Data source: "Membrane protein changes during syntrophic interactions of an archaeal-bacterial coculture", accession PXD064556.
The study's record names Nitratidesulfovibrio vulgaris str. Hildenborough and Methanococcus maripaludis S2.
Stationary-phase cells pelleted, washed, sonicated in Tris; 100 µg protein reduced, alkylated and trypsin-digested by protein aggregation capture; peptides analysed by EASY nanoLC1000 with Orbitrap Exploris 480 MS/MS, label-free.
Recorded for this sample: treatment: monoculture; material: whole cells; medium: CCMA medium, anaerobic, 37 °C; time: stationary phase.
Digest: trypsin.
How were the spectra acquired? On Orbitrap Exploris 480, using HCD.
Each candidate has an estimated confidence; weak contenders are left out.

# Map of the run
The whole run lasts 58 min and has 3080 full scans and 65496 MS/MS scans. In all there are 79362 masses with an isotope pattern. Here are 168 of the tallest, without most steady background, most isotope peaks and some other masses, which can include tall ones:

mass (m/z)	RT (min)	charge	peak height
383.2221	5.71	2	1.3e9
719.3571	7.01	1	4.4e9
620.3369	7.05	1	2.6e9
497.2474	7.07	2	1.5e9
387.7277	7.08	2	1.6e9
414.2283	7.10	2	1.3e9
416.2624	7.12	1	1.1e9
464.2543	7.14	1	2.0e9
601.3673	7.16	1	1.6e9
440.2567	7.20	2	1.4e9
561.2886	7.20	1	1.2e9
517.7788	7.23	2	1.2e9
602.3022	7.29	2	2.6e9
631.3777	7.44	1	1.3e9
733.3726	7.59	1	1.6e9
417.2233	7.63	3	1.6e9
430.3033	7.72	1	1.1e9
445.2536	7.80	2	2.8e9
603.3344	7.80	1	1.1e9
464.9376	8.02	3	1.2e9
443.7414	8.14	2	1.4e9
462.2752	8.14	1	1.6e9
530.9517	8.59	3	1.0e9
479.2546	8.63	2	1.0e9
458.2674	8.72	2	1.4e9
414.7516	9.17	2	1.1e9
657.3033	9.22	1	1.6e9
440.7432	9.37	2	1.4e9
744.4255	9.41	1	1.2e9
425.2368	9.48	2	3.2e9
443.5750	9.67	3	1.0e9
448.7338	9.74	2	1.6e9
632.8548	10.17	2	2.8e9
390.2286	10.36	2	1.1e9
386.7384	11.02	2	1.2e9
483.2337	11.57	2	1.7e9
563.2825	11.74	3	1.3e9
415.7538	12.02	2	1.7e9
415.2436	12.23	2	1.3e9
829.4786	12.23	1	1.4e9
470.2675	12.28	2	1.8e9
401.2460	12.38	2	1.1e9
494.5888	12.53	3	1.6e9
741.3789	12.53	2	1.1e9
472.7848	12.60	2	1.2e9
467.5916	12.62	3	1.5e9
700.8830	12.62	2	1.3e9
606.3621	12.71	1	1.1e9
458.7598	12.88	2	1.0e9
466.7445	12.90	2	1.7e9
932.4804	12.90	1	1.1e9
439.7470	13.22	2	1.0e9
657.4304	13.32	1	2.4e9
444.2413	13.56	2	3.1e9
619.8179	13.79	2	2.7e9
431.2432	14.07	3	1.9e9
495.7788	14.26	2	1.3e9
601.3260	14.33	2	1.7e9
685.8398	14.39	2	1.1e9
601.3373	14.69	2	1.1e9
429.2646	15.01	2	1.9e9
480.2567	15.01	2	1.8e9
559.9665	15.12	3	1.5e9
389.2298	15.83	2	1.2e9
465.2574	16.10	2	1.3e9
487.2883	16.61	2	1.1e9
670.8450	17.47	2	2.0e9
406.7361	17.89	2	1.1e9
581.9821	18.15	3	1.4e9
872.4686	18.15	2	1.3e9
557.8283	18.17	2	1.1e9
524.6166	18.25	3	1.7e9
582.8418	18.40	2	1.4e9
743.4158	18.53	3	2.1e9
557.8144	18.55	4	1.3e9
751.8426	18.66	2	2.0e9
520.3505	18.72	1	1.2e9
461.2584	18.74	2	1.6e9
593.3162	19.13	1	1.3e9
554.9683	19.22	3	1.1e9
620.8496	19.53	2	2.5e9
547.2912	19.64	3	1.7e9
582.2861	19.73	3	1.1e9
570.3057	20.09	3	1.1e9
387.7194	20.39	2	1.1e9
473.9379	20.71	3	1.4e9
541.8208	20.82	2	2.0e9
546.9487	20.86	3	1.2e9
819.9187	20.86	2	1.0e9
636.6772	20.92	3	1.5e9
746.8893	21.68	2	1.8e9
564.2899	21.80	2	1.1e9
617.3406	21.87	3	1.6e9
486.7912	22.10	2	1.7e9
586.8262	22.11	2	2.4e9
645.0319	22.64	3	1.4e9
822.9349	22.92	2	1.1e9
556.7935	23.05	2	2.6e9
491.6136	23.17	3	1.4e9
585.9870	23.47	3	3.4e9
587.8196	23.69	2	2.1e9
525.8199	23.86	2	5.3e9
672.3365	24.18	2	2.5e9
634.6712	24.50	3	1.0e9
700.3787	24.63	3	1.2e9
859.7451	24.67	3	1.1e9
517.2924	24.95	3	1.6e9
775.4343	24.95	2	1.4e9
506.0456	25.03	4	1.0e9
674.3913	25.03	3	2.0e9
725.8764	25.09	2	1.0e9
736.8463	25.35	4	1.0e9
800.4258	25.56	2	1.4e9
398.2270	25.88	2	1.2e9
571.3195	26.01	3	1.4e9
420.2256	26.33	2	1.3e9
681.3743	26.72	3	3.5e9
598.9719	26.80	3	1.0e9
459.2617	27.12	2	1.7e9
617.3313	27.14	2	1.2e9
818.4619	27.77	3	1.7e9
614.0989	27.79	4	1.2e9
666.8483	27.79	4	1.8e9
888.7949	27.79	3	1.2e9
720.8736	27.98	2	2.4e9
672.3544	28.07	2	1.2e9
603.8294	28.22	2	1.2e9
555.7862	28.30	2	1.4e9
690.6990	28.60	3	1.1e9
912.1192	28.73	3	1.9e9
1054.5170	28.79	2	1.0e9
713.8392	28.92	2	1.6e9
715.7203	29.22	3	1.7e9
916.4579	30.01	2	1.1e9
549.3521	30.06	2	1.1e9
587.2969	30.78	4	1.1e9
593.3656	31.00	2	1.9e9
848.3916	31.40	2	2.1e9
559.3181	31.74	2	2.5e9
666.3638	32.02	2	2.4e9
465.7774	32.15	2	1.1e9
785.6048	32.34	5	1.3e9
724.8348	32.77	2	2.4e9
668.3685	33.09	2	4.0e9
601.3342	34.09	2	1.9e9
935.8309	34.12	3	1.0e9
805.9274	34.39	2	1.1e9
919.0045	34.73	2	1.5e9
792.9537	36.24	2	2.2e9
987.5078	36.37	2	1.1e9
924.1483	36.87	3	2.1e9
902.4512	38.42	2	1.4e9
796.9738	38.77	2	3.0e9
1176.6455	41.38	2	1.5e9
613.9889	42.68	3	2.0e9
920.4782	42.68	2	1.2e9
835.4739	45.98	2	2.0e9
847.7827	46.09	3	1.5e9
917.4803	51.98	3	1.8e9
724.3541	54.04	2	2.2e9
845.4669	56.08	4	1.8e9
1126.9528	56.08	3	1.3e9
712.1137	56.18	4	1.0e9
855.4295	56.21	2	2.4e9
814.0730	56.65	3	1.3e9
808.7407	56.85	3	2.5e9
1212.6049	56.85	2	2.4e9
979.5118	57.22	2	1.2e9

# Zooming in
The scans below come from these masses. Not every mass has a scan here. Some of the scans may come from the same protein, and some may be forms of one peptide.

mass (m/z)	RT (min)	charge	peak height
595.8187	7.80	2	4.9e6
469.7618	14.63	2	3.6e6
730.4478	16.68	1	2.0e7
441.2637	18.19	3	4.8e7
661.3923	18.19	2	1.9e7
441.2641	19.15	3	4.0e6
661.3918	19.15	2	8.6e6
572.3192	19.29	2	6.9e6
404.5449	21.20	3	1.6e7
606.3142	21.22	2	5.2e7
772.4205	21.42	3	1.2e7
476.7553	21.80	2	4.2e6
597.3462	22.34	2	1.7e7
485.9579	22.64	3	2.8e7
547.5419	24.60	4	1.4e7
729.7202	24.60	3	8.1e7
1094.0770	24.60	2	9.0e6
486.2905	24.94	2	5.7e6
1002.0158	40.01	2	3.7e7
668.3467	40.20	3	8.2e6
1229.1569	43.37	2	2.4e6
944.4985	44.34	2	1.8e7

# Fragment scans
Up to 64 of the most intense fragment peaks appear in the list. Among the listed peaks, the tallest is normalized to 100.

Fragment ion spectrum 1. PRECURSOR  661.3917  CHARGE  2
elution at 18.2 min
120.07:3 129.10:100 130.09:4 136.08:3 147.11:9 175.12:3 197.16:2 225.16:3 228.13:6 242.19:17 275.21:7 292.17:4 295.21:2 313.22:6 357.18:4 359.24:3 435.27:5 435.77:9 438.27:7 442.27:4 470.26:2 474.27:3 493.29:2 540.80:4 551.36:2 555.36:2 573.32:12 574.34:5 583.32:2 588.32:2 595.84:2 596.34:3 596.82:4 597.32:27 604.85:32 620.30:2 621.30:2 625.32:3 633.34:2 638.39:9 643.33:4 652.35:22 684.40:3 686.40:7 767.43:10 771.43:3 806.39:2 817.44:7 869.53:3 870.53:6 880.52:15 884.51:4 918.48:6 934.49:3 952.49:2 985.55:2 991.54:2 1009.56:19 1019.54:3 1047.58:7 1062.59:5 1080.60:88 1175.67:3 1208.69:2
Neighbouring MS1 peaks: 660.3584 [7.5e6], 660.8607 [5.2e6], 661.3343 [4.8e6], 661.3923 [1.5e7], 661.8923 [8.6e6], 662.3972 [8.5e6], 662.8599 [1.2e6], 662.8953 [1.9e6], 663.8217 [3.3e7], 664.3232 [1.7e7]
Peak assignments: 147.11: y1 | 275.21: y2 | 438.27: y3 | 551.36: y4 | 638.39: y5 | 767.43: y6 | 880.52: y7 | 1009.56: y8 | 1080.60: y9 | 540.80: y9++ | 1208.69: y10 | 604.85: y10++ | 242.19: b2 | 313.22: b3 | 442.27: b4 | 555.36: b5 | 684.40: b6 | 771.43: b7 | 884.51: b8 | 1047.58: b9 | 1175.67: b10 | 129.10: y1-H2O | 130.09: y1-NH3 | 991.54: y8-H2O | 1062.59: y9-H2O | 595.84: y10-H2O++ | 596.34: y10-NH3++ | 225.16: b2-NH3 | 295.21: b3-H2O | 292.17: internal-YK | 136.08: immonium Y
Peptide call: LKAELESLYKK
Posterior probability: 0.99
Could also be: none found
Protein: Gamma-glutamyl:cysteine ligase YbdK (ATP-grasp superfamily) (MMP0437, Q6M035)
Apparently also in the isolation window: STNTTMIGINNR (2+, m/z 661.33): 175.12: y1 | 686.40: y6 | 817.44: y7 | 918.48: y8 | 1019.54: y9

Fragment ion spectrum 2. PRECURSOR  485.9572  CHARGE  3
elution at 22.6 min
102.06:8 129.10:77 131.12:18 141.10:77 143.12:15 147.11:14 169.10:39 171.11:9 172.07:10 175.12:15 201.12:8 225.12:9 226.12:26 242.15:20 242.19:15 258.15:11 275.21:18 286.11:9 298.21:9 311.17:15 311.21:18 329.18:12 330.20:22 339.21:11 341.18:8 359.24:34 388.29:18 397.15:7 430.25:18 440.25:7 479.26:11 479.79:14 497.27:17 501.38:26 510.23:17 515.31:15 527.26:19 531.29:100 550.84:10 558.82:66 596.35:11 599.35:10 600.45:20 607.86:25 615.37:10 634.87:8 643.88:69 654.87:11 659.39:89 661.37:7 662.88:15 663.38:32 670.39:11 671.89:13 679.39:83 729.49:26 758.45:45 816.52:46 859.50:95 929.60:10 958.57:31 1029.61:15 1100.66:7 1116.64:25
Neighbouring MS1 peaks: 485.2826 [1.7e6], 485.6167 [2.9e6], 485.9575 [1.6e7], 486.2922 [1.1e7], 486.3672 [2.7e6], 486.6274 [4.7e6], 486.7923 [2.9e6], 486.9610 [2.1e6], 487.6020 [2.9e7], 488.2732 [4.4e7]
Peak assignments: 147.11: y1 | 275.21: y2 | 388.29: y3 | 501.38: y4 | 600.45: y5 | 729.49: y6 | 816.52: y7 | 929.60: y8 | 1100.66: y10 | 550.84: y10++ | 607.86: y11++ | 671.89: y12++ | 242.15: b2 | 527.26: b5 | 129.10: y1-H2O | 599.35: y11-NH3++ | 662.88: y12-H2O++ | 663.38: y12-NH3++ | 225.12: b2-NH3 | 510.23: b5-NH3 | 286.11: internal-NGN | 102.06: immonium E
Peptide call: IQNGNLSEVILKK
Posterior probability: 0.99
Could also be: none found
Protein: Gamma-glutamyl:cysteine ligase YbdK (ATP-grasp superfamily) (MMP0437, Q6M035)

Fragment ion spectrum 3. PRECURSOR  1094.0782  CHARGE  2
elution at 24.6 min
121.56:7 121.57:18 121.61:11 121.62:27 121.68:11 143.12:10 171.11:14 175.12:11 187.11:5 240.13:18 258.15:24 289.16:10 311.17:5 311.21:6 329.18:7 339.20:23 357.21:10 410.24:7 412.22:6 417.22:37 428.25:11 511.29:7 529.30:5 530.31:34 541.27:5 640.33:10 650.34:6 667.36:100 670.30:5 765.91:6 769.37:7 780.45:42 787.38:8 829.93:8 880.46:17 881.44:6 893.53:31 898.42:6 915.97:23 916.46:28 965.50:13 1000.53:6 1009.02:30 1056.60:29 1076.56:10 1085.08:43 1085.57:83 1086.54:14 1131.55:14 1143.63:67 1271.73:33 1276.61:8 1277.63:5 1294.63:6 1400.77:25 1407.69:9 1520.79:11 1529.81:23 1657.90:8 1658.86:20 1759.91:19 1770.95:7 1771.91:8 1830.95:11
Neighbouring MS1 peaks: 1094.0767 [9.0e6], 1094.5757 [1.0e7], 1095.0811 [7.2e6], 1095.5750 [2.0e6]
Peak assignments: 175.12: y1 | 289.16: y2 | 417.22: y3 | 530.31: y4 | 667.36: y5 | 780.45: y6 | 893.53: y7 | 1056.60: y8 | 1143.63: y9 | 1271.73: y10 | 1400.77: y11 | 1529.81: y12 | 1658.86: y13 | 829.93: y13++ | 1759.91: y14 | 880.46: y14++ | 1830.95: y15 | 915.97: y15++ | 965.50: y16++ | 1009.02: y17++ | 171.11: b2 | 258.15: b3 | 357.21: b4 | 428.25: b5 | 529.30: b6 | 787.38: b8 | 1131.55: b11 | 1294.63: b12 | 1407.69: b13 | 1520.79: b14 | 650.34: y5-NH3 | 240.13: b3-H2O | 339.20: b4-H2O | 410.24: b5-H2O | 511.29: b6-H2O | 640.33: b7-H2O | 769.37: b8-H2O | 898.42: b9-H2O | 1276.61: b12-H2O | 143.12: a2 | 1085.57: precursor-NH3++ | 187.11: internal-VS
Peptide call: AVSVATEEEKSYLIHIQNR
Posterior probability: 0.99
Could also be: none found
Protein: Gamma-glutamyl:cysteine ligase YbdK (ATP-grasp superfamily) (MMP0437, Q6M035)

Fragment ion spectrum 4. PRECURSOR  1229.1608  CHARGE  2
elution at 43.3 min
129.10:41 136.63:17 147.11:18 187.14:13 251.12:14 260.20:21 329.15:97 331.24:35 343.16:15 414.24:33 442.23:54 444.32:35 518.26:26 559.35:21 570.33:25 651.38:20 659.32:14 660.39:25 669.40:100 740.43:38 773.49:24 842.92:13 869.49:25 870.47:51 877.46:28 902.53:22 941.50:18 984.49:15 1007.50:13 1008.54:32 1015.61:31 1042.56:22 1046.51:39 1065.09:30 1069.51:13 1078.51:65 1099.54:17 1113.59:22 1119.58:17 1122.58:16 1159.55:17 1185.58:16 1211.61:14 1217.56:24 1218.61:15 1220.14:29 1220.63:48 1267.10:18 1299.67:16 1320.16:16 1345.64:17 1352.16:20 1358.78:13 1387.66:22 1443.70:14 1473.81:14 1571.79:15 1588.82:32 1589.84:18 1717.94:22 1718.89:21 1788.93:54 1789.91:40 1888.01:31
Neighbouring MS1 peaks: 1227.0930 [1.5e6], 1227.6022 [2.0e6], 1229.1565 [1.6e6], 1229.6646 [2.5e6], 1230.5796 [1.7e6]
Peak assignments: 147.11: y1 | 260.20: y2 | 331.24: y3 | 444.32: y4 | 559.35: y5 | 660.39: y6 | 773.49: y7 | 902.53: y8 | 1015.61: y9 | 1358.78: y12 | 1473.81: y13 | 1588.82: y14 | 1788.93: y16 | 1888.01: y17 | 1008.54: y18++ | 1065.09: y19++ | 1122.58: y20++ | 329.15: b3 | 442.23: b4 | 570.33: b5 | 669.40: b6 | 740.43: b7 | 869.49: b8 | 984.49: b9 | 1099.54: b10 | 842.92: b15++ | 1007.50: b18++ | 129.10: y1-H2O | 1571.79: y14-NH3 | 1113.59: y20-H2O++ | 651.38: b6-H2O | 414.24: a4 | 1220.14: precursor-H2O++ | 1220.63: precursor-NH3++ | 343.16: internal-NDL
Peptide call: VNDLKVAEDDETILELTDIAIK
Posterior probability: 0.99
Could also be: none found
Protein: Gamma-glutamyl:cysteine ligase YbdK (ATP-grasp superfamily) (MMP0437, Q6M035)

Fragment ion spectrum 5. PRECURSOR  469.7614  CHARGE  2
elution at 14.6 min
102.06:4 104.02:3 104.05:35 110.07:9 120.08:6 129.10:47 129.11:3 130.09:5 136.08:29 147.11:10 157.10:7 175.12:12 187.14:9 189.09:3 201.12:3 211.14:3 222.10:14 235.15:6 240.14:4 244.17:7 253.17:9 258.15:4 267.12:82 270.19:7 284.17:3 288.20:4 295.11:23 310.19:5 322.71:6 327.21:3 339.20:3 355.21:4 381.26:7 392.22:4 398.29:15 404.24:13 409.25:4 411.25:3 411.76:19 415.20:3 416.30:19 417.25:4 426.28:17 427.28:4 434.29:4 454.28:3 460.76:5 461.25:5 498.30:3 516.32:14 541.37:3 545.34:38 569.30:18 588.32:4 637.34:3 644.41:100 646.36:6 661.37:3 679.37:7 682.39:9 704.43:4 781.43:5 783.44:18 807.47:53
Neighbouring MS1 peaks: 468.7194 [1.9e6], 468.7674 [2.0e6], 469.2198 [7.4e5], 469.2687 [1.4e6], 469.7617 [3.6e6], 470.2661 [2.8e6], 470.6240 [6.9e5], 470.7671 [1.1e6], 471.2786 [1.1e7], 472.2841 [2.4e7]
Peak assignments: 147.11: y1 | 416.30: y3 | 545.34: y4 | 644.41: y5 | 322.71: y5++ | 807.47: y6 | 404.24: y6++ | 295.11: b2 | 129.10: y1-H2O | 130.09: y1-NH3 | 398.29: y3-H2O | 267.12: a2 | 460.76: precursor-H2O++ | 461.25: precursor-NH3++ | 270.19: internal-LR | 498.30: internal-VELR | 102.06: immonium E | 104.05: immonium M | 129.11: immonium R | 136.08: immonium Y
Peptide call: MYVELRK
Posterior probability: 0.99
Could also be: none found
Protein: Gamma-glutamyl:cysteine ligase YbdK (ATP-grasp superfamily) (MMP0437, Q6M035)
Apparently also in the isolation window: GVTIDVAHK (2+, m/z 470.27): 157.10: b2 | 258.15: b3 | 284.17: y2 | 355.21: y3 | 454.28: y4 | 569.30: y5 | 682.39: y6 | 783.44: y7

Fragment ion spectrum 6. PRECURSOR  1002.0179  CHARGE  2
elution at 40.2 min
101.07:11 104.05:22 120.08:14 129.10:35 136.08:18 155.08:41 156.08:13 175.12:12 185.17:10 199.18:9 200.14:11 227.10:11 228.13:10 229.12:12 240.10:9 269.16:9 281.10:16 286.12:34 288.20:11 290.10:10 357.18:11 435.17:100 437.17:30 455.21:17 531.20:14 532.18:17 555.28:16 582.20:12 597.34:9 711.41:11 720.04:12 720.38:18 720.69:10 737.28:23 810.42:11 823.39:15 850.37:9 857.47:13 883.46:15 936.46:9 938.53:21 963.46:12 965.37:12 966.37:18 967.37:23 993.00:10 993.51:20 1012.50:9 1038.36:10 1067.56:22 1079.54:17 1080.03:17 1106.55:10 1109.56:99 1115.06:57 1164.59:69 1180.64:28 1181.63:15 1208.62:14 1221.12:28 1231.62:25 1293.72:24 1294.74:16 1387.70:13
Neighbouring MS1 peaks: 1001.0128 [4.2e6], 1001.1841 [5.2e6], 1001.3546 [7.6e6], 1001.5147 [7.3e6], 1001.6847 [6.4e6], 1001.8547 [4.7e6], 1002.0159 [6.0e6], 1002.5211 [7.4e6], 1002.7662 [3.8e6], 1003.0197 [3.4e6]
Peak assignments: 175.12: y1 | 288.20: y2 | 810.42: y6 | 938.53: y7 | 1067.56: y8 | 1180.64: y9 | 1293.72: y10 | 711.41: y11++ | 857.47: y13++ | 290.10: b3 | 582.20: b5 | 823.39: b7 | 936.46: b8 | 993.00: precursor-H2O++ | 993.51: precursor-NH3++ | 104.05: immonium M | 136.08: immonium Y
Peptide call: SSDYEKLLEKMYVELR
Posterior probability: 0.50
Could also be: SSDYEKILEKMYVELR [0.50]
Mass alone cannot separate the I and L versions.
Protein: Gamma-glutamyl:cysteine ligase YbdK (ATP-grasp superfamily) (MMP0437, Q6M035)

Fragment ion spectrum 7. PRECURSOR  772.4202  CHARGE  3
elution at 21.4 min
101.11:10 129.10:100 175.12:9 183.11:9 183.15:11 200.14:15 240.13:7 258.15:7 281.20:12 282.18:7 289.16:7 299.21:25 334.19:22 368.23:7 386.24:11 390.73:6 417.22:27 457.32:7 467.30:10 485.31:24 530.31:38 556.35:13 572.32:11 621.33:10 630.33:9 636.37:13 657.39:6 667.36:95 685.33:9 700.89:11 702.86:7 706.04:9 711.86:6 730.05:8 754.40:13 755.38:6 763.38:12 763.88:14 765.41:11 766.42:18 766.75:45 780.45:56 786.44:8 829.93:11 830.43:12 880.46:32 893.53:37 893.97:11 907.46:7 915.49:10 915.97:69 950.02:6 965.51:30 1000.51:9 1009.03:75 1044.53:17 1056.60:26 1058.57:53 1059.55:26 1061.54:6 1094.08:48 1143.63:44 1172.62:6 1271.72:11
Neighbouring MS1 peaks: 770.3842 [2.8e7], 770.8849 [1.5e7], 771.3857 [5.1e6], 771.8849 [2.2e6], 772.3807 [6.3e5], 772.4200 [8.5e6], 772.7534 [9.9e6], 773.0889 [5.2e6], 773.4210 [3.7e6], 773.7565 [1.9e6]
Compared with scan 3, the neutral mass is about 128.10 Da heavier. Shared peaks include scan 3's y8, y9, y10, y13++, y14++, y15++, y16++ and y17++. Shifted by that mass: that scan's b2 to 299.21 (b3 here), b3 to 386.24 (b4 here), b4 to 485.31 (b5 here), b5 to 556.35 (b6 here), b6 to 657.39 (b7 here).
Peak assignments: 175.12: y1 | 289.16: y2 | 417.22: y3 | 530.31: y4 | 667.36: y5 | 334.19: y5++ | 780.45: y6 | 390.73: y6++ | 893.53: y7 | 1056.60: y8 | 1143.63: y9 | 572.32: y9++ | 1271.72: y10 | 636.37: y10++ | 700.89: y11++ | 765.41: y12++ | 829.93: y13++ | 880.46: y14++ | 915.97: y15++ | 965.51: y16++ | 1009.03: y17++ | 1058.57: y18++ | 706.04: y18+++ | 1094.08: y19++ | 200.14: b2 | 299.21: b3 | 386.24: b4 | 485.31: b5 | 556.35: b6 | 657.39: b7 | 786.44: b8 | 915.49: b9 | 1044.53: b10 | 1172.62: b11 | 630.33: b12++ | 711.86: b13++ | 950.02: b17++ | 907.46: y15-NH3++ | 1000.51: y17-NH3++ | 183.11: b2-NH3 | 281.20: b3-H2O | 282.18: b3-NH3 | 368.23: b4-H2O | 467.30: b5-H2O | 621.33: b12-H2O++ | 702.86: b13-H2O++ | 101.11: a1 | 457.32: a5 | 766.42: precursor-H2O+++ | 766.75: precursor-NH3+++ | 240.13: internal-EK-H2O | 258.15: internal-EK | 830.43: y13++ isotope
Peptide call: KAVSVATEEEKSYLIHIQNR
Posterior probability: 0.99
Could also be: none found
Protein: Gamma-glutamyl:cysteine ligase YbdK (ATP-grasp superfamily) (MMP0437, Q6M035)

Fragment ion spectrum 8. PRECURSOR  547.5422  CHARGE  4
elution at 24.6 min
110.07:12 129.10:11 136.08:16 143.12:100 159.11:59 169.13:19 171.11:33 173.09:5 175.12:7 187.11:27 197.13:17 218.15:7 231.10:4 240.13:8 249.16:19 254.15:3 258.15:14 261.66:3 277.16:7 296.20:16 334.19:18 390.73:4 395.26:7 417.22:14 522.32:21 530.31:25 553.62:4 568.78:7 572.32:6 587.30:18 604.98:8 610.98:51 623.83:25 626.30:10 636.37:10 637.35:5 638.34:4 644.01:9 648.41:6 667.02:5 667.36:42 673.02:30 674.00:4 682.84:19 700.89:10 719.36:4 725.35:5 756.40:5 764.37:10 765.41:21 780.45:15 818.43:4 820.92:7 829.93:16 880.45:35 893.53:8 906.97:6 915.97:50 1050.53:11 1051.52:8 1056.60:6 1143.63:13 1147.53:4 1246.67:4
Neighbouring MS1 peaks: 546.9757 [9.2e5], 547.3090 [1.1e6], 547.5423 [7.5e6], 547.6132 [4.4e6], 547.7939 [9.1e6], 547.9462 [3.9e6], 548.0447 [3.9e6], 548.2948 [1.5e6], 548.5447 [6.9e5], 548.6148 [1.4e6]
The same neutral mass as scan 3, at another charge and at about the same time. Recurring here: scan 3's y5, y6, y7, y8, y9, y13++, y14++ and y15++.
Peak assignments: 175.12: y1 | 417.22: y3 | 530.31: y4 | 667.36: y5 | 334.19: y5++ | 780.45: y6 | 390.73: y6++ | 893.53: y7 | 1056.60: y8 | 1143.63: y9 | 572.32: y9++ | 636.37: y10++ | 700.89: y11++ | 765.41: y12++ | 829.93: y13++ | 553.62: y13+++ | 880.45: y14++ | 587.30: y14+++ | 915.97: y15++ | 610.98: y15+++ | 644.01: y16+++ | 673.02: y17+++ | 171.11: b2 | 258.15: b3 | 756.40: y12-H2O++ | 906.97: y15-H2O++ | 240.13: b3-H2O | 143.12: a2 | 159.11: internal-VS-CO | 173.09: internal-AT | 187.11: internal-VS | 231.10: internal-TE | 249.16: internal-YL-CO | 277.16: internal-YL | 110.07: immonium H | 136.08: immonium Y
Peptide call: AVSVATEEEKSYLIHIQNR
Posterior probability: 0.99
Could also be: none found
Protein: Gamma-glutamyl:cysteine ligase YbdK (ATP-grasp superfamily) (MMP0437, Q6M035)

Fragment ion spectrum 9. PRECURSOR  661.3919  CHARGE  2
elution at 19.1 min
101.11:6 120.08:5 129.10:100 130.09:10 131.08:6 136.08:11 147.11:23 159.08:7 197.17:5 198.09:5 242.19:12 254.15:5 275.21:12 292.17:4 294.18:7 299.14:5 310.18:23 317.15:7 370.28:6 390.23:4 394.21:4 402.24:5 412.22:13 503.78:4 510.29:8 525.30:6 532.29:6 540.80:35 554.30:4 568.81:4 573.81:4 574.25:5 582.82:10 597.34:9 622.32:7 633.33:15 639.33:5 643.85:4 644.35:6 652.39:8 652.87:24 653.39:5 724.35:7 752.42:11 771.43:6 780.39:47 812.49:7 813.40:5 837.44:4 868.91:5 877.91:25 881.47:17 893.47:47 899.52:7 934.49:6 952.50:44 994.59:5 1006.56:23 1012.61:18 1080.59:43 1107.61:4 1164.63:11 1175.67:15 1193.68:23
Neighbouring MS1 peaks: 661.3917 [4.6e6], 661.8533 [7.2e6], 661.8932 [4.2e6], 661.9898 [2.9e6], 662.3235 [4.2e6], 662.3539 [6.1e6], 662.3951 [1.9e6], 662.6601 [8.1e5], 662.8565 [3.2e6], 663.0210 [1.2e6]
Peak assignments: 147.11: y1 | 310.18: y2 | 510.29: y4 | 639.33: y5 | 752.42: y6 | 881.47: y7 | 952.50: y8 | 1080.59: y9 | 540.80: y9++ | 1193.68: y10 | 597.34: y10++ | 242.19: b2 | 370.28: b3 | 812.49: b7 | 899.52: b8 | 1012.61: b9 | 1175.67: b10 | 129.10: y1-H2O | 130.09: y1-NH3 | 292.17: y2-H2O | 934.49: y8-H2O | 532.29: y9-NH3++ | 994.59: b9-H2O | 101.11: a1 | 136.08: immonium Y
Peptide call: KLKAELESLYK
Posterior probability: 0.99
Could also be: none found
Protein: Gamma-glutamyl:cysteine ligase YbdK (ATP-grasp superfamily) (MMP0437, Q6M035)
Apparently also in the isolation window: GTGTLLFNEDKK (2+, m/z 661.85): 159.08: b2 | 275.21: y2 | 317.15: b4 | 390.23: y3 | 633.33: y5 | 780.39: y6 | 893.47: y7 | 1006.56: y8 | 1107.61: y9 | 1164.63: y10

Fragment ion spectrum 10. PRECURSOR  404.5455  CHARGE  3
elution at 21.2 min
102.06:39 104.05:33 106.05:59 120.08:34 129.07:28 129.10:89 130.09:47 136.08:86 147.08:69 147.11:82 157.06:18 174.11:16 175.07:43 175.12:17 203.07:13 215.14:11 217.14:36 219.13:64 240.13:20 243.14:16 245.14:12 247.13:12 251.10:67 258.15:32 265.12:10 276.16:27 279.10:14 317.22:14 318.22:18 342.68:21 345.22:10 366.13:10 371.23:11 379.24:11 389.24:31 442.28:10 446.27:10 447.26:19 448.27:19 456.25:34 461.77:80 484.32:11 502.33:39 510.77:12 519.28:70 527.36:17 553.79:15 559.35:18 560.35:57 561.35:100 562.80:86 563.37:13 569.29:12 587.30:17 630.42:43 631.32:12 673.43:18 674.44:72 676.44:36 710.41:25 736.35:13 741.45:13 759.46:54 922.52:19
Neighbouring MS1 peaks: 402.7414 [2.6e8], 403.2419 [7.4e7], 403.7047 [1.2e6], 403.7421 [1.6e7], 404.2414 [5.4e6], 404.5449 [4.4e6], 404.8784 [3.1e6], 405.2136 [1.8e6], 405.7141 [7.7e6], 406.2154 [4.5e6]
Peak assignments: 147.11: y1 | 276.16: y2 | 389.24: y3 | 502.33: y4 | 630.42: y5 | 759.46: y6 | 922.52: y7 | 461.77: y7++ | 519.28: y8++ | 562.80: y9++ | 175.07: b2 | 129.10: y1-H2O | 130.09: y1-NH3 | 258.15: y2-H2O | 371.23: y3-H2O | 484.32: y4-H2O | 741.45: y6-H2O | 553.79: y9-H2O++ | 157.06: b2-H2O | 147.08: a2 | 203.07: internal-SD | 215.14: internal-LE-CO | 243.14: internal-LE | 251.10: internal-DY-CO | 279.10: internal-DY | 366.13: internal-SDY | 102.06: immonium E | 136.08: immonium Y
Peptide call: SSDYEKLLEK
Posterior probability: 0.50
Could also be: SSDYEKILEK [0.50]
Mass alone cannot separate the I and L versions.
Protein: Gamma-glutamyl:cysteine ligase YbdK (ATP-grasp superfamily) (MMP0437, Q6M035)

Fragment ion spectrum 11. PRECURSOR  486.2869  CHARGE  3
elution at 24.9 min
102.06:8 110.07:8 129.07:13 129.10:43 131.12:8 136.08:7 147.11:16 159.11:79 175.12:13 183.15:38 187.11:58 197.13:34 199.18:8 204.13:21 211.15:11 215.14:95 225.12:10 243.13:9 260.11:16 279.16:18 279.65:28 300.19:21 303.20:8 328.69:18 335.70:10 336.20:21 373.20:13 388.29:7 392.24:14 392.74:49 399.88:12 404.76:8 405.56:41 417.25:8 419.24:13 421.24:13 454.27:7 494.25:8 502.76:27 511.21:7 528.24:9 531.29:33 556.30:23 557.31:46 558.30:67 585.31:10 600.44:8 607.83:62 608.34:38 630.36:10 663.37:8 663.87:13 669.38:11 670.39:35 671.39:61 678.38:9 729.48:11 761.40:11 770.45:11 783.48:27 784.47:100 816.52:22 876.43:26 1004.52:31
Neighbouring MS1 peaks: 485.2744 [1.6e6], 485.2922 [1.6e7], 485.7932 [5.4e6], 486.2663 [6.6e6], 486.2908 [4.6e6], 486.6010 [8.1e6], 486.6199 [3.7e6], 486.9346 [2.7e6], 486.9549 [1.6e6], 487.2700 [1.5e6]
Relative to scan 2, the neutral mass is about 0.99 Da heavier. Recurring here: that scan's y1, y3, y5, y6 and y7. Moved by the same mass, divided by the ion's charge: that scan's b5 to 528.24, y11++ to 608.34.
Peak assignments: 147.11: y1 | 388.29: y3 | 600.44: y5 | 729.48: y6 | 816.52: y7 | 608.34: y11++ | 528.24: b5 | 129.10: y1-H2O | 663.37: y12-H2O++ | 663.87: y12-NH3++ | 225.12: b2-NH3 | 511.21: b5-NH3 | 102.06: immonium E
Peptide call: IQN(deam)GNLSEVILKK
Posterior probability: 0.75
Could also be: IQNGN(deam)LSEVILKK [0.10]
The peaks do not settle the modification site.
Protein: Gamma-glutamyl:cysteine ligase YbdK (ATP-grasp superfamily) (MMP0437, Q6M035)

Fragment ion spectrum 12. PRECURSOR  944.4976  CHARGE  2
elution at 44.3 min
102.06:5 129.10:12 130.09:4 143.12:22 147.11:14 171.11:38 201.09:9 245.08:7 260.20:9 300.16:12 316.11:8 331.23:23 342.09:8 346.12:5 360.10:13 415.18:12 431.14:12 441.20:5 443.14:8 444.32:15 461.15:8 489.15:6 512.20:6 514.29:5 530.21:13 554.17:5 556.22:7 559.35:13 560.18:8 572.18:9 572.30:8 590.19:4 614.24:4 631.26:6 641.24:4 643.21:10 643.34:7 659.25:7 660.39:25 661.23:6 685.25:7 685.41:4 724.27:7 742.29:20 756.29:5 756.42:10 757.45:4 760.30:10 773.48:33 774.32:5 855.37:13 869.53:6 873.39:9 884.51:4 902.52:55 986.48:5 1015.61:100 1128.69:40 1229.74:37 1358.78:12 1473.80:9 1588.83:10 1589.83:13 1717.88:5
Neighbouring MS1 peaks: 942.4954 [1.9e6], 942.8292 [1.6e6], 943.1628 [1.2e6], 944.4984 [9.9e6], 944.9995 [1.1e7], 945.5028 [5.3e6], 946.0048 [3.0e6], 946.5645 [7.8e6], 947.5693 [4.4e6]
Relative to scan 4, this peptide measures about 569.33 Da lighter. Recurring here: that scan's y5, y6, y7, y8, y9, y12, y13 and y14. Moved by the same mass: scan 4's b8 to 300.16 (b3 here), b10 to 530.21 (b5 here).
Peak assignments: 147.11: y1 | 260.20: y2 | 331.23: y3 | 444.32: y4 | 559.35: y5 | 660.39: y6 | 773.48: y7 | 902.52: y8 | 1015.61: y9 | 1128.69: y10 | 1229.74: y11 | 1358.78: y12 | 1473.80: y13 | 1588.83: y14 | 1717.88: y15 | 171.11: b2 | 300.16: b3 | 415.18: b4 | 530.21: b5 | 659.25: b6 | 760.30: b7 | 873.39: b8 | 986.48: b9 | 129.10: y1-H2O | 130.09: y1-NH3 | 884.51: y8-H2O | 512.20: b5-H2O | 641.24: b6-H2O | 742.29: b7-H2O | 855.37: b8-H2O | 143.12: a2 | 631.26: a6 | 201.09: internal-AE | 245.08: internal-ED | 316.11: internal-AED | 342.09: internal-EDD-H2O | 346.12: internal-DET | 360.10: internal-EDD | 431.14: internal-AEDD | 461.15: internal-DDET | 489.15: internal-EDDE | 102.06: immonium E | 1589.83: y14 isotope
Peptide call: VAEDDETILELTDIAIK
Posterior probability: 0.99
Could also be: none found
Protein: Gamma-glutamyl:cysteine ligase YbdK (ATP-grasp superfamily) (MMP0437, Q6M035)

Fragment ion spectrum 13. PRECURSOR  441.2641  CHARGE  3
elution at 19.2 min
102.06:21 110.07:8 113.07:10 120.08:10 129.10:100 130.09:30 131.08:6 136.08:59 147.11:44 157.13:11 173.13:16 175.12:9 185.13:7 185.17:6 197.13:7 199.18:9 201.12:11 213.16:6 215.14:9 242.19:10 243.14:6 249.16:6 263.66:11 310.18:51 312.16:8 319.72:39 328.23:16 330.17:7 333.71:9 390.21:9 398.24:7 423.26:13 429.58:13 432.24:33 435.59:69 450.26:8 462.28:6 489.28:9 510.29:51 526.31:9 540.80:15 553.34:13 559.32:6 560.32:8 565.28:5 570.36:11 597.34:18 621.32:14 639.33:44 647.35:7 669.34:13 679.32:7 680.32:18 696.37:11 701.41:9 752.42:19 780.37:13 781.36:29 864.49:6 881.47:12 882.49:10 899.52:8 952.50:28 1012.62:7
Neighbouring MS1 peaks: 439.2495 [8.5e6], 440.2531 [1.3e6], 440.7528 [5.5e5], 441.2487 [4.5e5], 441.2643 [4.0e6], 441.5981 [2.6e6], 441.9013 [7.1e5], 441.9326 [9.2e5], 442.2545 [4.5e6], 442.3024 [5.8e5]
Same neutral mass as scan 9, at another charge and at about the same time. Shared peaks include that scan's y1, y2, y4, y5, y6, y8, y9++ and y10++.
Peak assignments: 147.11: y1 | 310.18: y2 | 423.26: y3 | 510.29: y4 | 639.33: y5 | 752.42: y6 | 952.50: y8 | 540.80: y9++ | 597.34: y10++ | 242.19: b2 | 570.36: b5 | 899.52: b8 | 450.26: b8++ | 129.10: y1-H2O | 130.09: y1-NH3 | 621.32: y5-H2O | 553.34: b5-NH3 | 333.71: b6-NH3++ | 398.24: b7-NH3++ | 882.49: b8-NH3 | 435.59: precursor-NH3+++ | 173.13: internal-SL-CO | 201.12: internal-SL | 215.14: internal-EL-CO | 243.14: internal-EL | 312.16: internal-LES-H2O | 330.17: internal-LES | 102.06: immonium E | 136.08: immonium Y
Peptide call: KLKAELESLYK
Posterior probability: 0.99
Could also be: none found
Protein: Gamma-glutamyl:cysteine ligase YbdK (ATP-grasp superfamily) (MMP0437, Q6M035)

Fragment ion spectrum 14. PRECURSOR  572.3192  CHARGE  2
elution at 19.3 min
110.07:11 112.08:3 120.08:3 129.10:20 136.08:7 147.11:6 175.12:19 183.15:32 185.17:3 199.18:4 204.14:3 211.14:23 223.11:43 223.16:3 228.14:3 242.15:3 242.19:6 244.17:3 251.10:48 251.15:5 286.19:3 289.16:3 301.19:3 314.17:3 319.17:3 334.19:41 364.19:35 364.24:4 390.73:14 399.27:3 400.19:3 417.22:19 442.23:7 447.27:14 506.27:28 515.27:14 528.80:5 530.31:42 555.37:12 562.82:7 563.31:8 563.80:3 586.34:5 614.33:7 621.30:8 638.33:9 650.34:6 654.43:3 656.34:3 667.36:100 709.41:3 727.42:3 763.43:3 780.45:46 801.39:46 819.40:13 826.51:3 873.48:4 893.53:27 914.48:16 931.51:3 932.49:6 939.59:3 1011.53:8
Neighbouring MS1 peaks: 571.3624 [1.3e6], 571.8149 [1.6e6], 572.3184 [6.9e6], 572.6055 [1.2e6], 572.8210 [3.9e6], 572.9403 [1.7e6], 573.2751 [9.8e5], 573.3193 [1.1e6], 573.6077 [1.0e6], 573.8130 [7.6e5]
Against scan 8, the neutral mass is about 1043.52 Da lighter. Recurring here: scan 8's y1, y3, y4, y5, y5++, y6, y6++ and y7.
Peak assignments: 175.12: y1 | 289.16: y2 | 417.22: y3 | 530.31: y4 | 667.36: y5 | 334.19: y5++ | 780.45: y6 | 390.73: y6++ | 893.53: y7 | 447.27: y7++ | 528.80: y8++ | 251.10: b2 | 364.19: b3 | 614.33: b5 | 727.42: b6 | 400.19: y3-NH3 | 650.34: y5-NH3 | 763.43: y6-NH3 | 709.41: b6-H2O | 223.11: a2 | 586.34: a5 | 563.31: precursor-H2O++ | 563.80: precursor-NH3++ | 223.16: internal-IH-CO | 242.15: internal-IQ | 251.15: internal-IH | 364.24: internal-LIH | 110.07: immonium H | 136.08: immonium Y
Peptide call: SYLIHIQNR
Posterior probability: 0.99
Could also be: none found
Protein: Gamma-glutamyl:cysteine ligase YbdK (ATP-grasp superfamily) (MMP0437, Q6M035)

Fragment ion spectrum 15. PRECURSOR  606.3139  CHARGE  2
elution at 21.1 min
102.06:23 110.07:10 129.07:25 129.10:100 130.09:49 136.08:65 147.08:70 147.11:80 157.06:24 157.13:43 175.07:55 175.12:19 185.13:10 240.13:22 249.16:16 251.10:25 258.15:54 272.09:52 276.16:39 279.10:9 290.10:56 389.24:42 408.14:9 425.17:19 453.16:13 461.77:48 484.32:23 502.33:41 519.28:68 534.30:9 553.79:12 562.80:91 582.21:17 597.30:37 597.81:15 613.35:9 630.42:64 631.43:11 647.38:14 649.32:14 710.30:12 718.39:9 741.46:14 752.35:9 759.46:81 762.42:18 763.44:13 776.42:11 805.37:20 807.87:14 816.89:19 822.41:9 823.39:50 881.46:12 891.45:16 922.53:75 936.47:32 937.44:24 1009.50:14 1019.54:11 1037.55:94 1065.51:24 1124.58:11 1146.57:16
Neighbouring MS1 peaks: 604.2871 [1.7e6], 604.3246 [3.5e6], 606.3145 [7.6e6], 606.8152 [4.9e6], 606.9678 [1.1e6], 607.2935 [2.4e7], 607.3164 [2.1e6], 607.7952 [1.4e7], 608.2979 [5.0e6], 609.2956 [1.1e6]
Peak assignments: 147.11: y1 | 276.16: y2 | 389.24: y3 | 502.33: y4 | 630.42: y5 | 759.46: y6 | 922.53: y7 | 461.77: y7++ | 1037.55: y8 | 519.28: y8++ | 1124.58: y9 | 562.80: y9++ | 175.07: b2 | 290.10: b3 | 453.16: b4 | 582.21: b5 | 710.30: b6 | 823.39: b7 | 936.47: b8 | 1065.51: b9 | 129.10: y1-H2O | 130.09: y1-NH3 | 258.15: y2-H2O | 484.32: y4-H2O | 1019.54: y8-H2O | 553.79: y9-H2O++ | 157.06: b2-H2O | 272.09: b3-H2O | 805.37: b7-H2O | 147.08: a2 | 425.17: a4 | 251.10: internal-DY-CO | 279.10: internal-DY | 408.14: internal-DYE | 534.30: internal-YEKL | 102.06: immonium E | 136.08: immonium Y
Peptide call: SSDYEKLLEK
Posterior probability: 0.50
Could also be: SSDYEKILEK [0.50]
Mass alone cannot separate the I and L versions.
Protein: Gamma-glutamyl:cysteine ligase YbdK (ATP-grasp superfamily) (MMP0437, Q6M035)

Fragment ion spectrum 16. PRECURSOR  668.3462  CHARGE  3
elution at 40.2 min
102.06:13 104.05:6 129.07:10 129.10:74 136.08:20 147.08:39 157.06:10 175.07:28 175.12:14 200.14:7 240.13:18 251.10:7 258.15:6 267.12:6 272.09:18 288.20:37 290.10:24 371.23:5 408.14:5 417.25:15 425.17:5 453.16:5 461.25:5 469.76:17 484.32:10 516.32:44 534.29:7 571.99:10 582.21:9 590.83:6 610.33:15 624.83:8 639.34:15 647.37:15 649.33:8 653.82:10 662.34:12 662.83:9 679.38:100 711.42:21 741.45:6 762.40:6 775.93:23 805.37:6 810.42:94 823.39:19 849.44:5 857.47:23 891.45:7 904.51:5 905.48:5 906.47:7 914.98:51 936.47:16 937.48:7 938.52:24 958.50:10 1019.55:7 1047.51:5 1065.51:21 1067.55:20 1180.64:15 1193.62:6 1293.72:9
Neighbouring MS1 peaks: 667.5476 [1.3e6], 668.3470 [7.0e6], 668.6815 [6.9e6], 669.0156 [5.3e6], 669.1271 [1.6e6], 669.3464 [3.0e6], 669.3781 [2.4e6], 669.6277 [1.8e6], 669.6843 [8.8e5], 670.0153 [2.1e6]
Peak assignments: 175.12: y1 | 288.20: y2 | 417.25: y3 | 516.32: y4 | 679.38: y5 | 810.42: y6 | 938.52: y7 | 469.76: y7++ | 1067.55: y8 | 1180.64: y9 | 590.83: y9++ | 1293.72: y10 | 647.37: y10++ | 711.42: y11++ | 775.93: y12++ | 857.47: y13++ | 571.99: y13+++ | 914.98: y14++ | 610.33: y14+++ | 958.50: y15++ | 639.34: y15+++ | 175.07: b2 | 290.10: b3 | 453.16: b4 | 582.21: b5 | 823.39: b7 | 936.47: b8 | 1065.51: b9 | 1193.62: b10 | 662.83: b11++ | 461.25: y7-NH3++ | 906.47: y14-NH3++ | 157.06: b2-H2O | 272.09: b3-H2O | 805.37: b7-H2O | 1047.51: b9-H2O | 653.82: b11-H2O++ | 147.08: a2 | 425.17: a4 | 662.34: precursor-H2O+++ | 240.13: internal-EK-H2O | 258.15: internal-EK | 371.23: internal-EKL | 408.14: internal-DYE | 484.32: internal-EKLL | 534.29: internal-YEKL | 102.06: immonium E | 104.05: immonium M | 136.08: immonium Y
Peptide call: SSDYEKLLEKMYVELR
Posterior probability: 0.50
Could also be: SSDYEKILEKMYVELR [0.50]
Mass alone cannot separate the I and L versions.
Protein: Gamma-glutamyl:cysteine ligase YbdK (ATP-grasp superfamily) (MMP0437, Q6M035)

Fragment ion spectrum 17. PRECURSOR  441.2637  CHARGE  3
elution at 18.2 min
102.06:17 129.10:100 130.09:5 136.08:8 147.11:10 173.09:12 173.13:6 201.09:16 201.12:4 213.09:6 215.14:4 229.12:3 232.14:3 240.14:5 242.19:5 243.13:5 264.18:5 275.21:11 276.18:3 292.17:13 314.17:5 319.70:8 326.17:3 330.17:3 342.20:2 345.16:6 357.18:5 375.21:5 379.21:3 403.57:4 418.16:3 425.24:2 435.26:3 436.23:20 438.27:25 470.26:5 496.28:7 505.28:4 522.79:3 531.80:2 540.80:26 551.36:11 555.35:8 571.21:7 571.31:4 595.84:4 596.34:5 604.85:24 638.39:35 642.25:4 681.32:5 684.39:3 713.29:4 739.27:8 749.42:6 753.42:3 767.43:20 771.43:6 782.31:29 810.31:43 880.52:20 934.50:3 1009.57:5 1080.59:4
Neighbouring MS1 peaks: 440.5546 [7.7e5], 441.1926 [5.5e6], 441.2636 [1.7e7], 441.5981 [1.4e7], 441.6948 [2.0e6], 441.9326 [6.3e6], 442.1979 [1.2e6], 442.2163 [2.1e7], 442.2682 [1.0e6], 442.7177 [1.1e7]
Same neutral mass as scan 1, at another charge and at about the same time. The peaks in common include scan 1's y3, y4, y5, y6, y7, y9, y9++ and y10++.
Peak assignments: 147.11: y1 | 275.21: y2 | 438.27: y3 | 551.36: y4 | 276.18: y4++ | 638.39: y5 | 319.70: y5++ | 767.43: y6 | 880.52: y7 | 505.28: y8++ | 1080.59: y9 | 540.80: y9++ | 604.85: y10++ | 403.57: y10+++ | 242.19: b2 | 555.35: b5 | 684.39: b6 | 771.43: b7 | 129.10: y1-H2O | 130.09: y1-NH3 | 749.42: y6-H2O | 375.21: y6-H2O++ | 496.28: y8-H2O++ | 531.80: y9-H2O++ | 595.84: y10-H2O++ | 596.34: y10-NH3++ | 425.24: b4-NH3 | 753.42: b7-H2O | 435.26: precursor-H2O+++ | 173.09: internal-AE-CO | 173.13: internal-SL-CO | 201.09: internal-AE | 201.12: internal-SL | 215.14: internal-EL-CO | 243.13: internal-EL | 292.17: internal-YK | 314.17: internal-AEL | 330.17: internal-LES | 102.06: immonium E | 136.08: immonium Y
Peptide call: LKAELESLYKK
Posterior probability: 0.99
Could also be: none found
Protein: Gamma-glutamyl:cysteine ligase YbdK (ATP-grasp superfamily) (MMP0437, Q6M035)

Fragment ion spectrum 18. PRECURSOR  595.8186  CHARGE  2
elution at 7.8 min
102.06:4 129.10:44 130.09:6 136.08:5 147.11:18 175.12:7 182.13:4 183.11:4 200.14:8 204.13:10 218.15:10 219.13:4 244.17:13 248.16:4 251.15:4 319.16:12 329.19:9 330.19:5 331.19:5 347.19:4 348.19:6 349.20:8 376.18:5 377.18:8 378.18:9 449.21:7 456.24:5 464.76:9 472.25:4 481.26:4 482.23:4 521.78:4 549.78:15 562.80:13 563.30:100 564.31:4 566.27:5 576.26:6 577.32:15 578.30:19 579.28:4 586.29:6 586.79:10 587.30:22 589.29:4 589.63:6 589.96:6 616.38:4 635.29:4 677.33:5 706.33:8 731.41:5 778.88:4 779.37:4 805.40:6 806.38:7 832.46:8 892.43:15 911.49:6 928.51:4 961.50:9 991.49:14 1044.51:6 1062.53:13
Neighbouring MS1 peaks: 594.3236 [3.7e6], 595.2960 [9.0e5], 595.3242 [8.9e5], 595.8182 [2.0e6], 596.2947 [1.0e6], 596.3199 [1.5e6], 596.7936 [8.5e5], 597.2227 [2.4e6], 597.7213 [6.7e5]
Peak assignments: 147.11: y1 | 635.29: y5 | 706.33: y6 | 805.40: y7 | 892.43: y8 | 991.49: y9 | 1062.53: y10 | 200.14: b2 | 1044.51: b10 | 129.10: y1-H2O | 130.09: y1-NH3 | 182.13: b2-H2O | 183.11: b2-NH3 | 587.30: precursor-NH3++ | 102.06: immonium E
Peptide call: KAVSVATEEEK
Posterior probability: 0.99
Could also be: none found
Protein: Gamma-glutamyl:cysteine ligase YbdK (ATP-grasp superfamily) (MMP0437, Q6M035)

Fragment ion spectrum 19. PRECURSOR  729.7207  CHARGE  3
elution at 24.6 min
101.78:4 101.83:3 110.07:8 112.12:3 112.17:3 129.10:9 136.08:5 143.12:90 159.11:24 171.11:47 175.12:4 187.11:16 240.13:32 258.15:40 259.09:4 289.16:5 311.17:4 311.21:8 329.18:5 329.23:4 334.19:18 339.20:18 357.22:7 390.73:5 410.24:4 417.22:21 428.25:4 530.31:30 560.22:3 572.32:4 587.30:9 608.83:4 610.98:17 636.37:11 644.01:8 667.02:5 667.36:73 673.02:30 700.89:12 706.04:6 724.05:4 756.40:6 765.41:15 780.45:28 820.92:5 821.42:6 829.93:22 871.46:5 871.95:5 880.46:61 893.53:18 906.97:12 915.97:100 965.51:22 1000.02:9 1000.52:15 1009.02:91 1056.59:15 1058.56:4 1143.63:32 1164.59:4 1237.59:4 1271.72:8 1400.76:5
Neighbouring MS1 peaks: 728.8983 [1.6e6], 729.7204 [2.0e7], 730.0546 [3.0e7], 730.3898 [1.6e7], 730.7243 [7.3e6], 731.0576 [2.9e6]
The same neutral mass as scan 8, at another charge and at about the same time. Shared peaks include that scan's y10++, y11++, y12++, y13++, y14++, y15++, y16+++ and y17+++.
Peak assignments: 175.12: y1 | 289.16: y2 | 417.22: y3 | 530.31: y4 | 667.36: y5 | 334.19: y5++ | 780.45: y6 | 390.73: y6++ | 893.53: y7 | 1056.59: y8 | 1143.63: y9 | 572.32: y9++ | 1271.72: y10 | 636.37: y10++ | 1400.76: y11 | 700.89: y11++ | 765.41: y12++ | 829.93: y13++ | 880.46: y14++ | 915.97: y15++ | 965.51: y16++ | 644.01: y16+++ | 1009.02: y17++ | 673.02: y17+++ | 1058.56: y18++ | 706.04: y18+++ | 171.11: b2 | 258.15: b3 | 357.22: b4 | 428.25: b5 | 756.40: y12-H2O++ | 821.42: y13-NH3++ | 871.46: y14-H2O++ | 871.95: y14-NH3++ | 906.97: y15-H2O++ | 1000.02: y17-H2O++ | 1000.52: y17-NH3++ | 240.13: b3-H2O | 339.20: b4-H2O | 410.24: b5-H2O | 143.12: a2 | 724.05: precursor-NH3+++ | 159.11: internal-VS-CO | 187.11: internal-VS | 259.09: internal-EE | 110.07: immonium H | 136.08: immonium Y
Peptide call: AVSVATEEEKSYLIHIQNR
Posterior probability: 0.99
Could also be: none found
Protein: Gamma-glutamyl:cysteine ligase YbdK (ATP-grasp superfamily) (MMP0437, Q6M035)

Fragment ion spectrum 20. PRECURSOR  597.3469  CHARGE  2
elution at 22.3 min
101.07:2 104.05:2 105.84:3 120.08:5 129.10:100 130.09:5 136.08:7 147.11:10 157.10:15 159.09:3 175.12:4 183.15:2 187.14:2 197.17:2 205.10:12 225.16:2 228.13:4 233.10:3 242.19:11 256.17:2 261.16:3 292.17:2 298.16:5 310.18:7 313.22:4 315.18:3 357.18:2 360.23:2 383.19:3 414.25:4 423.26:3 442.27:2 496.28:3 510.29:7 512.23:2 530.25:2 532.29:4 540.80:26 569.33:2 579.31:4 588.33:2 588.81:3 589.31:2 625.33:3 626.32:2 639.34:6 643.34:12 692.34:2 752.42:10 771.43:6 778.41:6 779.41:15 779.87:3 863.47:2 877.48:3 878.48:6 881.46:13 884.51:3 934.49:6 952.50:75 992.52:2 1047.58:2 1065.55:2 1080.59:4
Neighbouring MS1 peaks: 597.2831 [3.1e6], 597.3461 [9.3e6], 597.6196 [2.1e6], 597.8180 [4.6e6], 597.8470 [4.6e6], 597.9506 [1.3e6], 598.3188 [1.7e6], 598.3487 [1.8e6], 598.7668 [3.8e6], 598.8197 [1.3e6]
Against scan 1, the neutral mass is about 128.09 Da lighter. The peaks in common include scan 1's b2, b3, b4, b8, b9 and y1. Shifted by that mass: that scan's y3 to 310.18 (y2 here), y4 to 423.26 (y3 here), y5 to 510.29 (y4 here), y6 to 639.34 (y5 here), y7 to 752.42 (y6 here).
Peak assignments: 147.11: y1 | 310.18: y2 | 423.26: y3 | 510.29: y4 | 639.34: y5 | 752.42: y6 | 881.46: y7 | 952.50: y8 | 1080.59: y9 | 540.80: y9++ | 242.19: b2 | 313.22: b3 | 442.27: b4 | 884.51: b8 | 1047.58: b9 | 129.10: y1-H2O | 130.09: y1-NH3 | 292.17: y2-H2O | 934.49: y8-H2O | 532.29: y9-NH3++ | 225.16: b2-NH3 | 588.33: precursor-H2O++ | 136.08: immonium Y
Peptide call: LKAELESLYK
Posterior probability: 0.99
Could also be: none found
Protein: Gamma-glutamyl:cysteine ligase YbdK (ATP-grasp superfamily) (MMP0437, Q6M035)

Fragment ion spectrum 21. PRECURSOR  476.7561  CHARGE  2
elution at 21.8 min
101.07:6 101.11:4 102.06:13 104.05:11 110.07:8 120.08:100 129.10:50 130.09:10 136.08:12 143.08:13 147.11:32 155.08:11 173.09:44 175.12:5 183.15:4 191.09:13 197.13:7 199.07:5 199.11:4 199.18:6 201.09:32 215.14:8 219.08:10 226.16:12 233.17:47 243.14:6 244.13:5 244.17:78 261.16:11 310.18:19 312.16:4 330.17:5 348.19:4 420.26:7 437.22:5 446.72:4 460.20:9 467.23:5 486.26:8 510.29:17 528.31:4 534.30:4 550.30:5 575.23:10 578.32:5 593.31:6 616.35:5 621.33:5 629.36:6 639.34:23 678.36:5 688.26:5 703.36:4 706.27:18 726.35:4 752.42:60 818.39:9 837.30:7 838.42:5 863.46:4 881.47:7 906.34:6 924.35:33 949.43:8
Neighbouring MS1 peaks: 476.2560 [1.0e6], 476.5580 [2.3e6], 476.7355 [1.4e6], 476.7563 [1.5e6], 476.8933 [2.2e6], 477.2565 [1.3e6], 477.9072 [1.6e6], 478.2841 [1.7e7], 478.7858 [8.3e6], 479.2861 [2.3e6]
Relative to scan 20, this peptide measures about 241.18 Da lighter. Recurring here: scan 20's y1, y2, y4, y5, y6 and y7. Shifted by that mass: scan 20's b4 to 201.09 (b2 here).
Peak assignments: 147.11: y1 | 310.18: y2 | 510.29: y4 | 639.34: y5 | 752.42: y6 | 881.47: y7 | 201.09: b2 | 129.10: y1-H2O | 130.09: y1-NH3 | 621.33: y5-H2O | 863.46: y7-H2O | 173.09: a2 | 312.16: internal-LES-H2O | 330.17: internal-LES | 101.11: immonium K | 102.06: immonium E | 136.08: immonium Y
Peptide call: AELESLYK
Posterior probability: 0.99
Could also be: none found
Protein: Gamma-glutamyl:cysteine ligase YbdK (ATP-grasp superfamily) (MMP0437, Q6M035)

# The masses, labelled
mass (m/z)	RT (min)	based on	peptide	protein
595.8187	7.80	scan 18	KAVSVATEEEK	Gamma-glutamyl:cysteine ligase YbdK (ATP-grasp superfamily) (Q6M035)
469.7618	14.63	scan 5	MYVELRK	Gamma-glutamyl:cysteine ligase YbdK (ATP-grasp superfamily) (Q6M035)
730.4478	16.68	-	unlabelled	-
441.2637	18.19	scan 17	LKAELESLYKK	Gamma-glutamyl:cysteine ligase YbdK (ATP-grasp superfamily) (Q6M035)
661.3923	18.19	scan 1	LKAELESLYKK	Gamma-glutamyl:cysteine ligase YbdK (ATP-grasp superfamily) (Q6M035)
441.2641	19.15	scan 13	KLKAELESLYK	Gamma-glutamyl:cysteine ligase YbdK (ATP-grasp superfamily) (Q6M035)
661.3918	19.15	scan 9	KLKAELESLYK	Gamma-glutamyl:cysteine ligase YbdK (ATP-grasp superfamily) (Q6M035)
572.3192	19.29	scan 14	SYLIHIQNR	Gamma-glutamyl:cysteine ligase YbdK (ATP-grasp superfamily) (Q6M035)
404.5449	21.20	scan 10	SSDYEKLLEK (I or L uncertain)	Gamma-glutamyl:cysteine ligase YbdK (ATP-grasp superfamily) (Q6M035)
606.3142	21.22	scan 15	SSDYEKLLEK (I or L uncertain)	Gamma-glutamyl:cysteine ligase YbdK (ATP-grasp superfamily) (Q6M035)
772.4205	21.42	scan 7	KAVSVATEEEKSYLIHIQNR	Gamma-glutamyl:cysteine ligase YbdK (ATP-grasp superfamily) (Q6M035)
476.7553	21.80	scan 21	AELESLYK	Gamma-glutamyl:cysteine ligase YbdK (ATP-grasp superfamily) (Q6M035)
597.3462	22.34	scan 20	LKAELESLYK	Gamma-glutamyl:cysteine ligase YbdK (ATP-grasp superfamily) (Q6M035)
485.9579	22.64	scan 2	IQNGNLSEVILKK	Gamma-glutamyl:cysteine ligase YbdK (ATP-grasp superfamily) (Q6M035)
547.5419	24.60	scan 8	AVSVATEEEKSYLIHIQNR	Gamma-glutamyl:cysteine ligase YbdK (ATP-grasp superfamily) (Q6M035)
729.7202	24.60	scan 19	AVSVATEEEKSYLIHIQNR	Gamma-glutamyl:cysteine ligase YbdK (ATP-grasp superfamily) (Q6M035)
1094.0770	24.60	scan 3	AVSVATEEEKSYLIHIQNR	Gamma-glutamyl:cysteine ligase YbdK (ATP-grasp superfamily) (Q6M035)
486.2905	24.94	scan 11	IQN(deam)GNLSEVILKK (site uncertain)	Gamma-glutamyl:cysteine ligase YbdK (ATP-grasp superfamily) (Q6M035)
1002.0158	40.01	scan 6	SSDYEKLLEKMYVELR (I or L uncertain)	Gamma-glutamyl:cysteine ligase YbdK (ATP-grasp superfamily) (Q6M035)
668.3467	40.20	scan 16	SSDYEKLLEKMYVELR (I or L uncertain)	Gamma-glutamyl:cysteine ligase YbdK (ATP-grasp superfamily) (Q6M035)
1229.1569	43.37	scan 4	VNDLKVAEDDETILELTDIAIK	Gamma-glutamyl:cysteine ligase YbdK (ATP-grasp superfamily) (Q6M035)
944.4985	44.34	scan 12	VAEDDETILELTDIAIK	Gamma-glutamyl:cysteine ligase YbdK (ATP-grasp superfamily) (Q6M035)

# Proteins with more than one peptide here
- Scans 1, 2, 3, 4, 5, 6, 7, 8, 9, 10, 11, 12, 13, 14, 15, 16, 17, 18, 19, 20 and 21: 14 peptides of Gamma-glutamyl:cysteine ligase YbdK (ATP-grasp superfamily) (MMP0437, Q6M035). These scans cover residues 205-221, 273-294 and 299-342 of its 367 residues.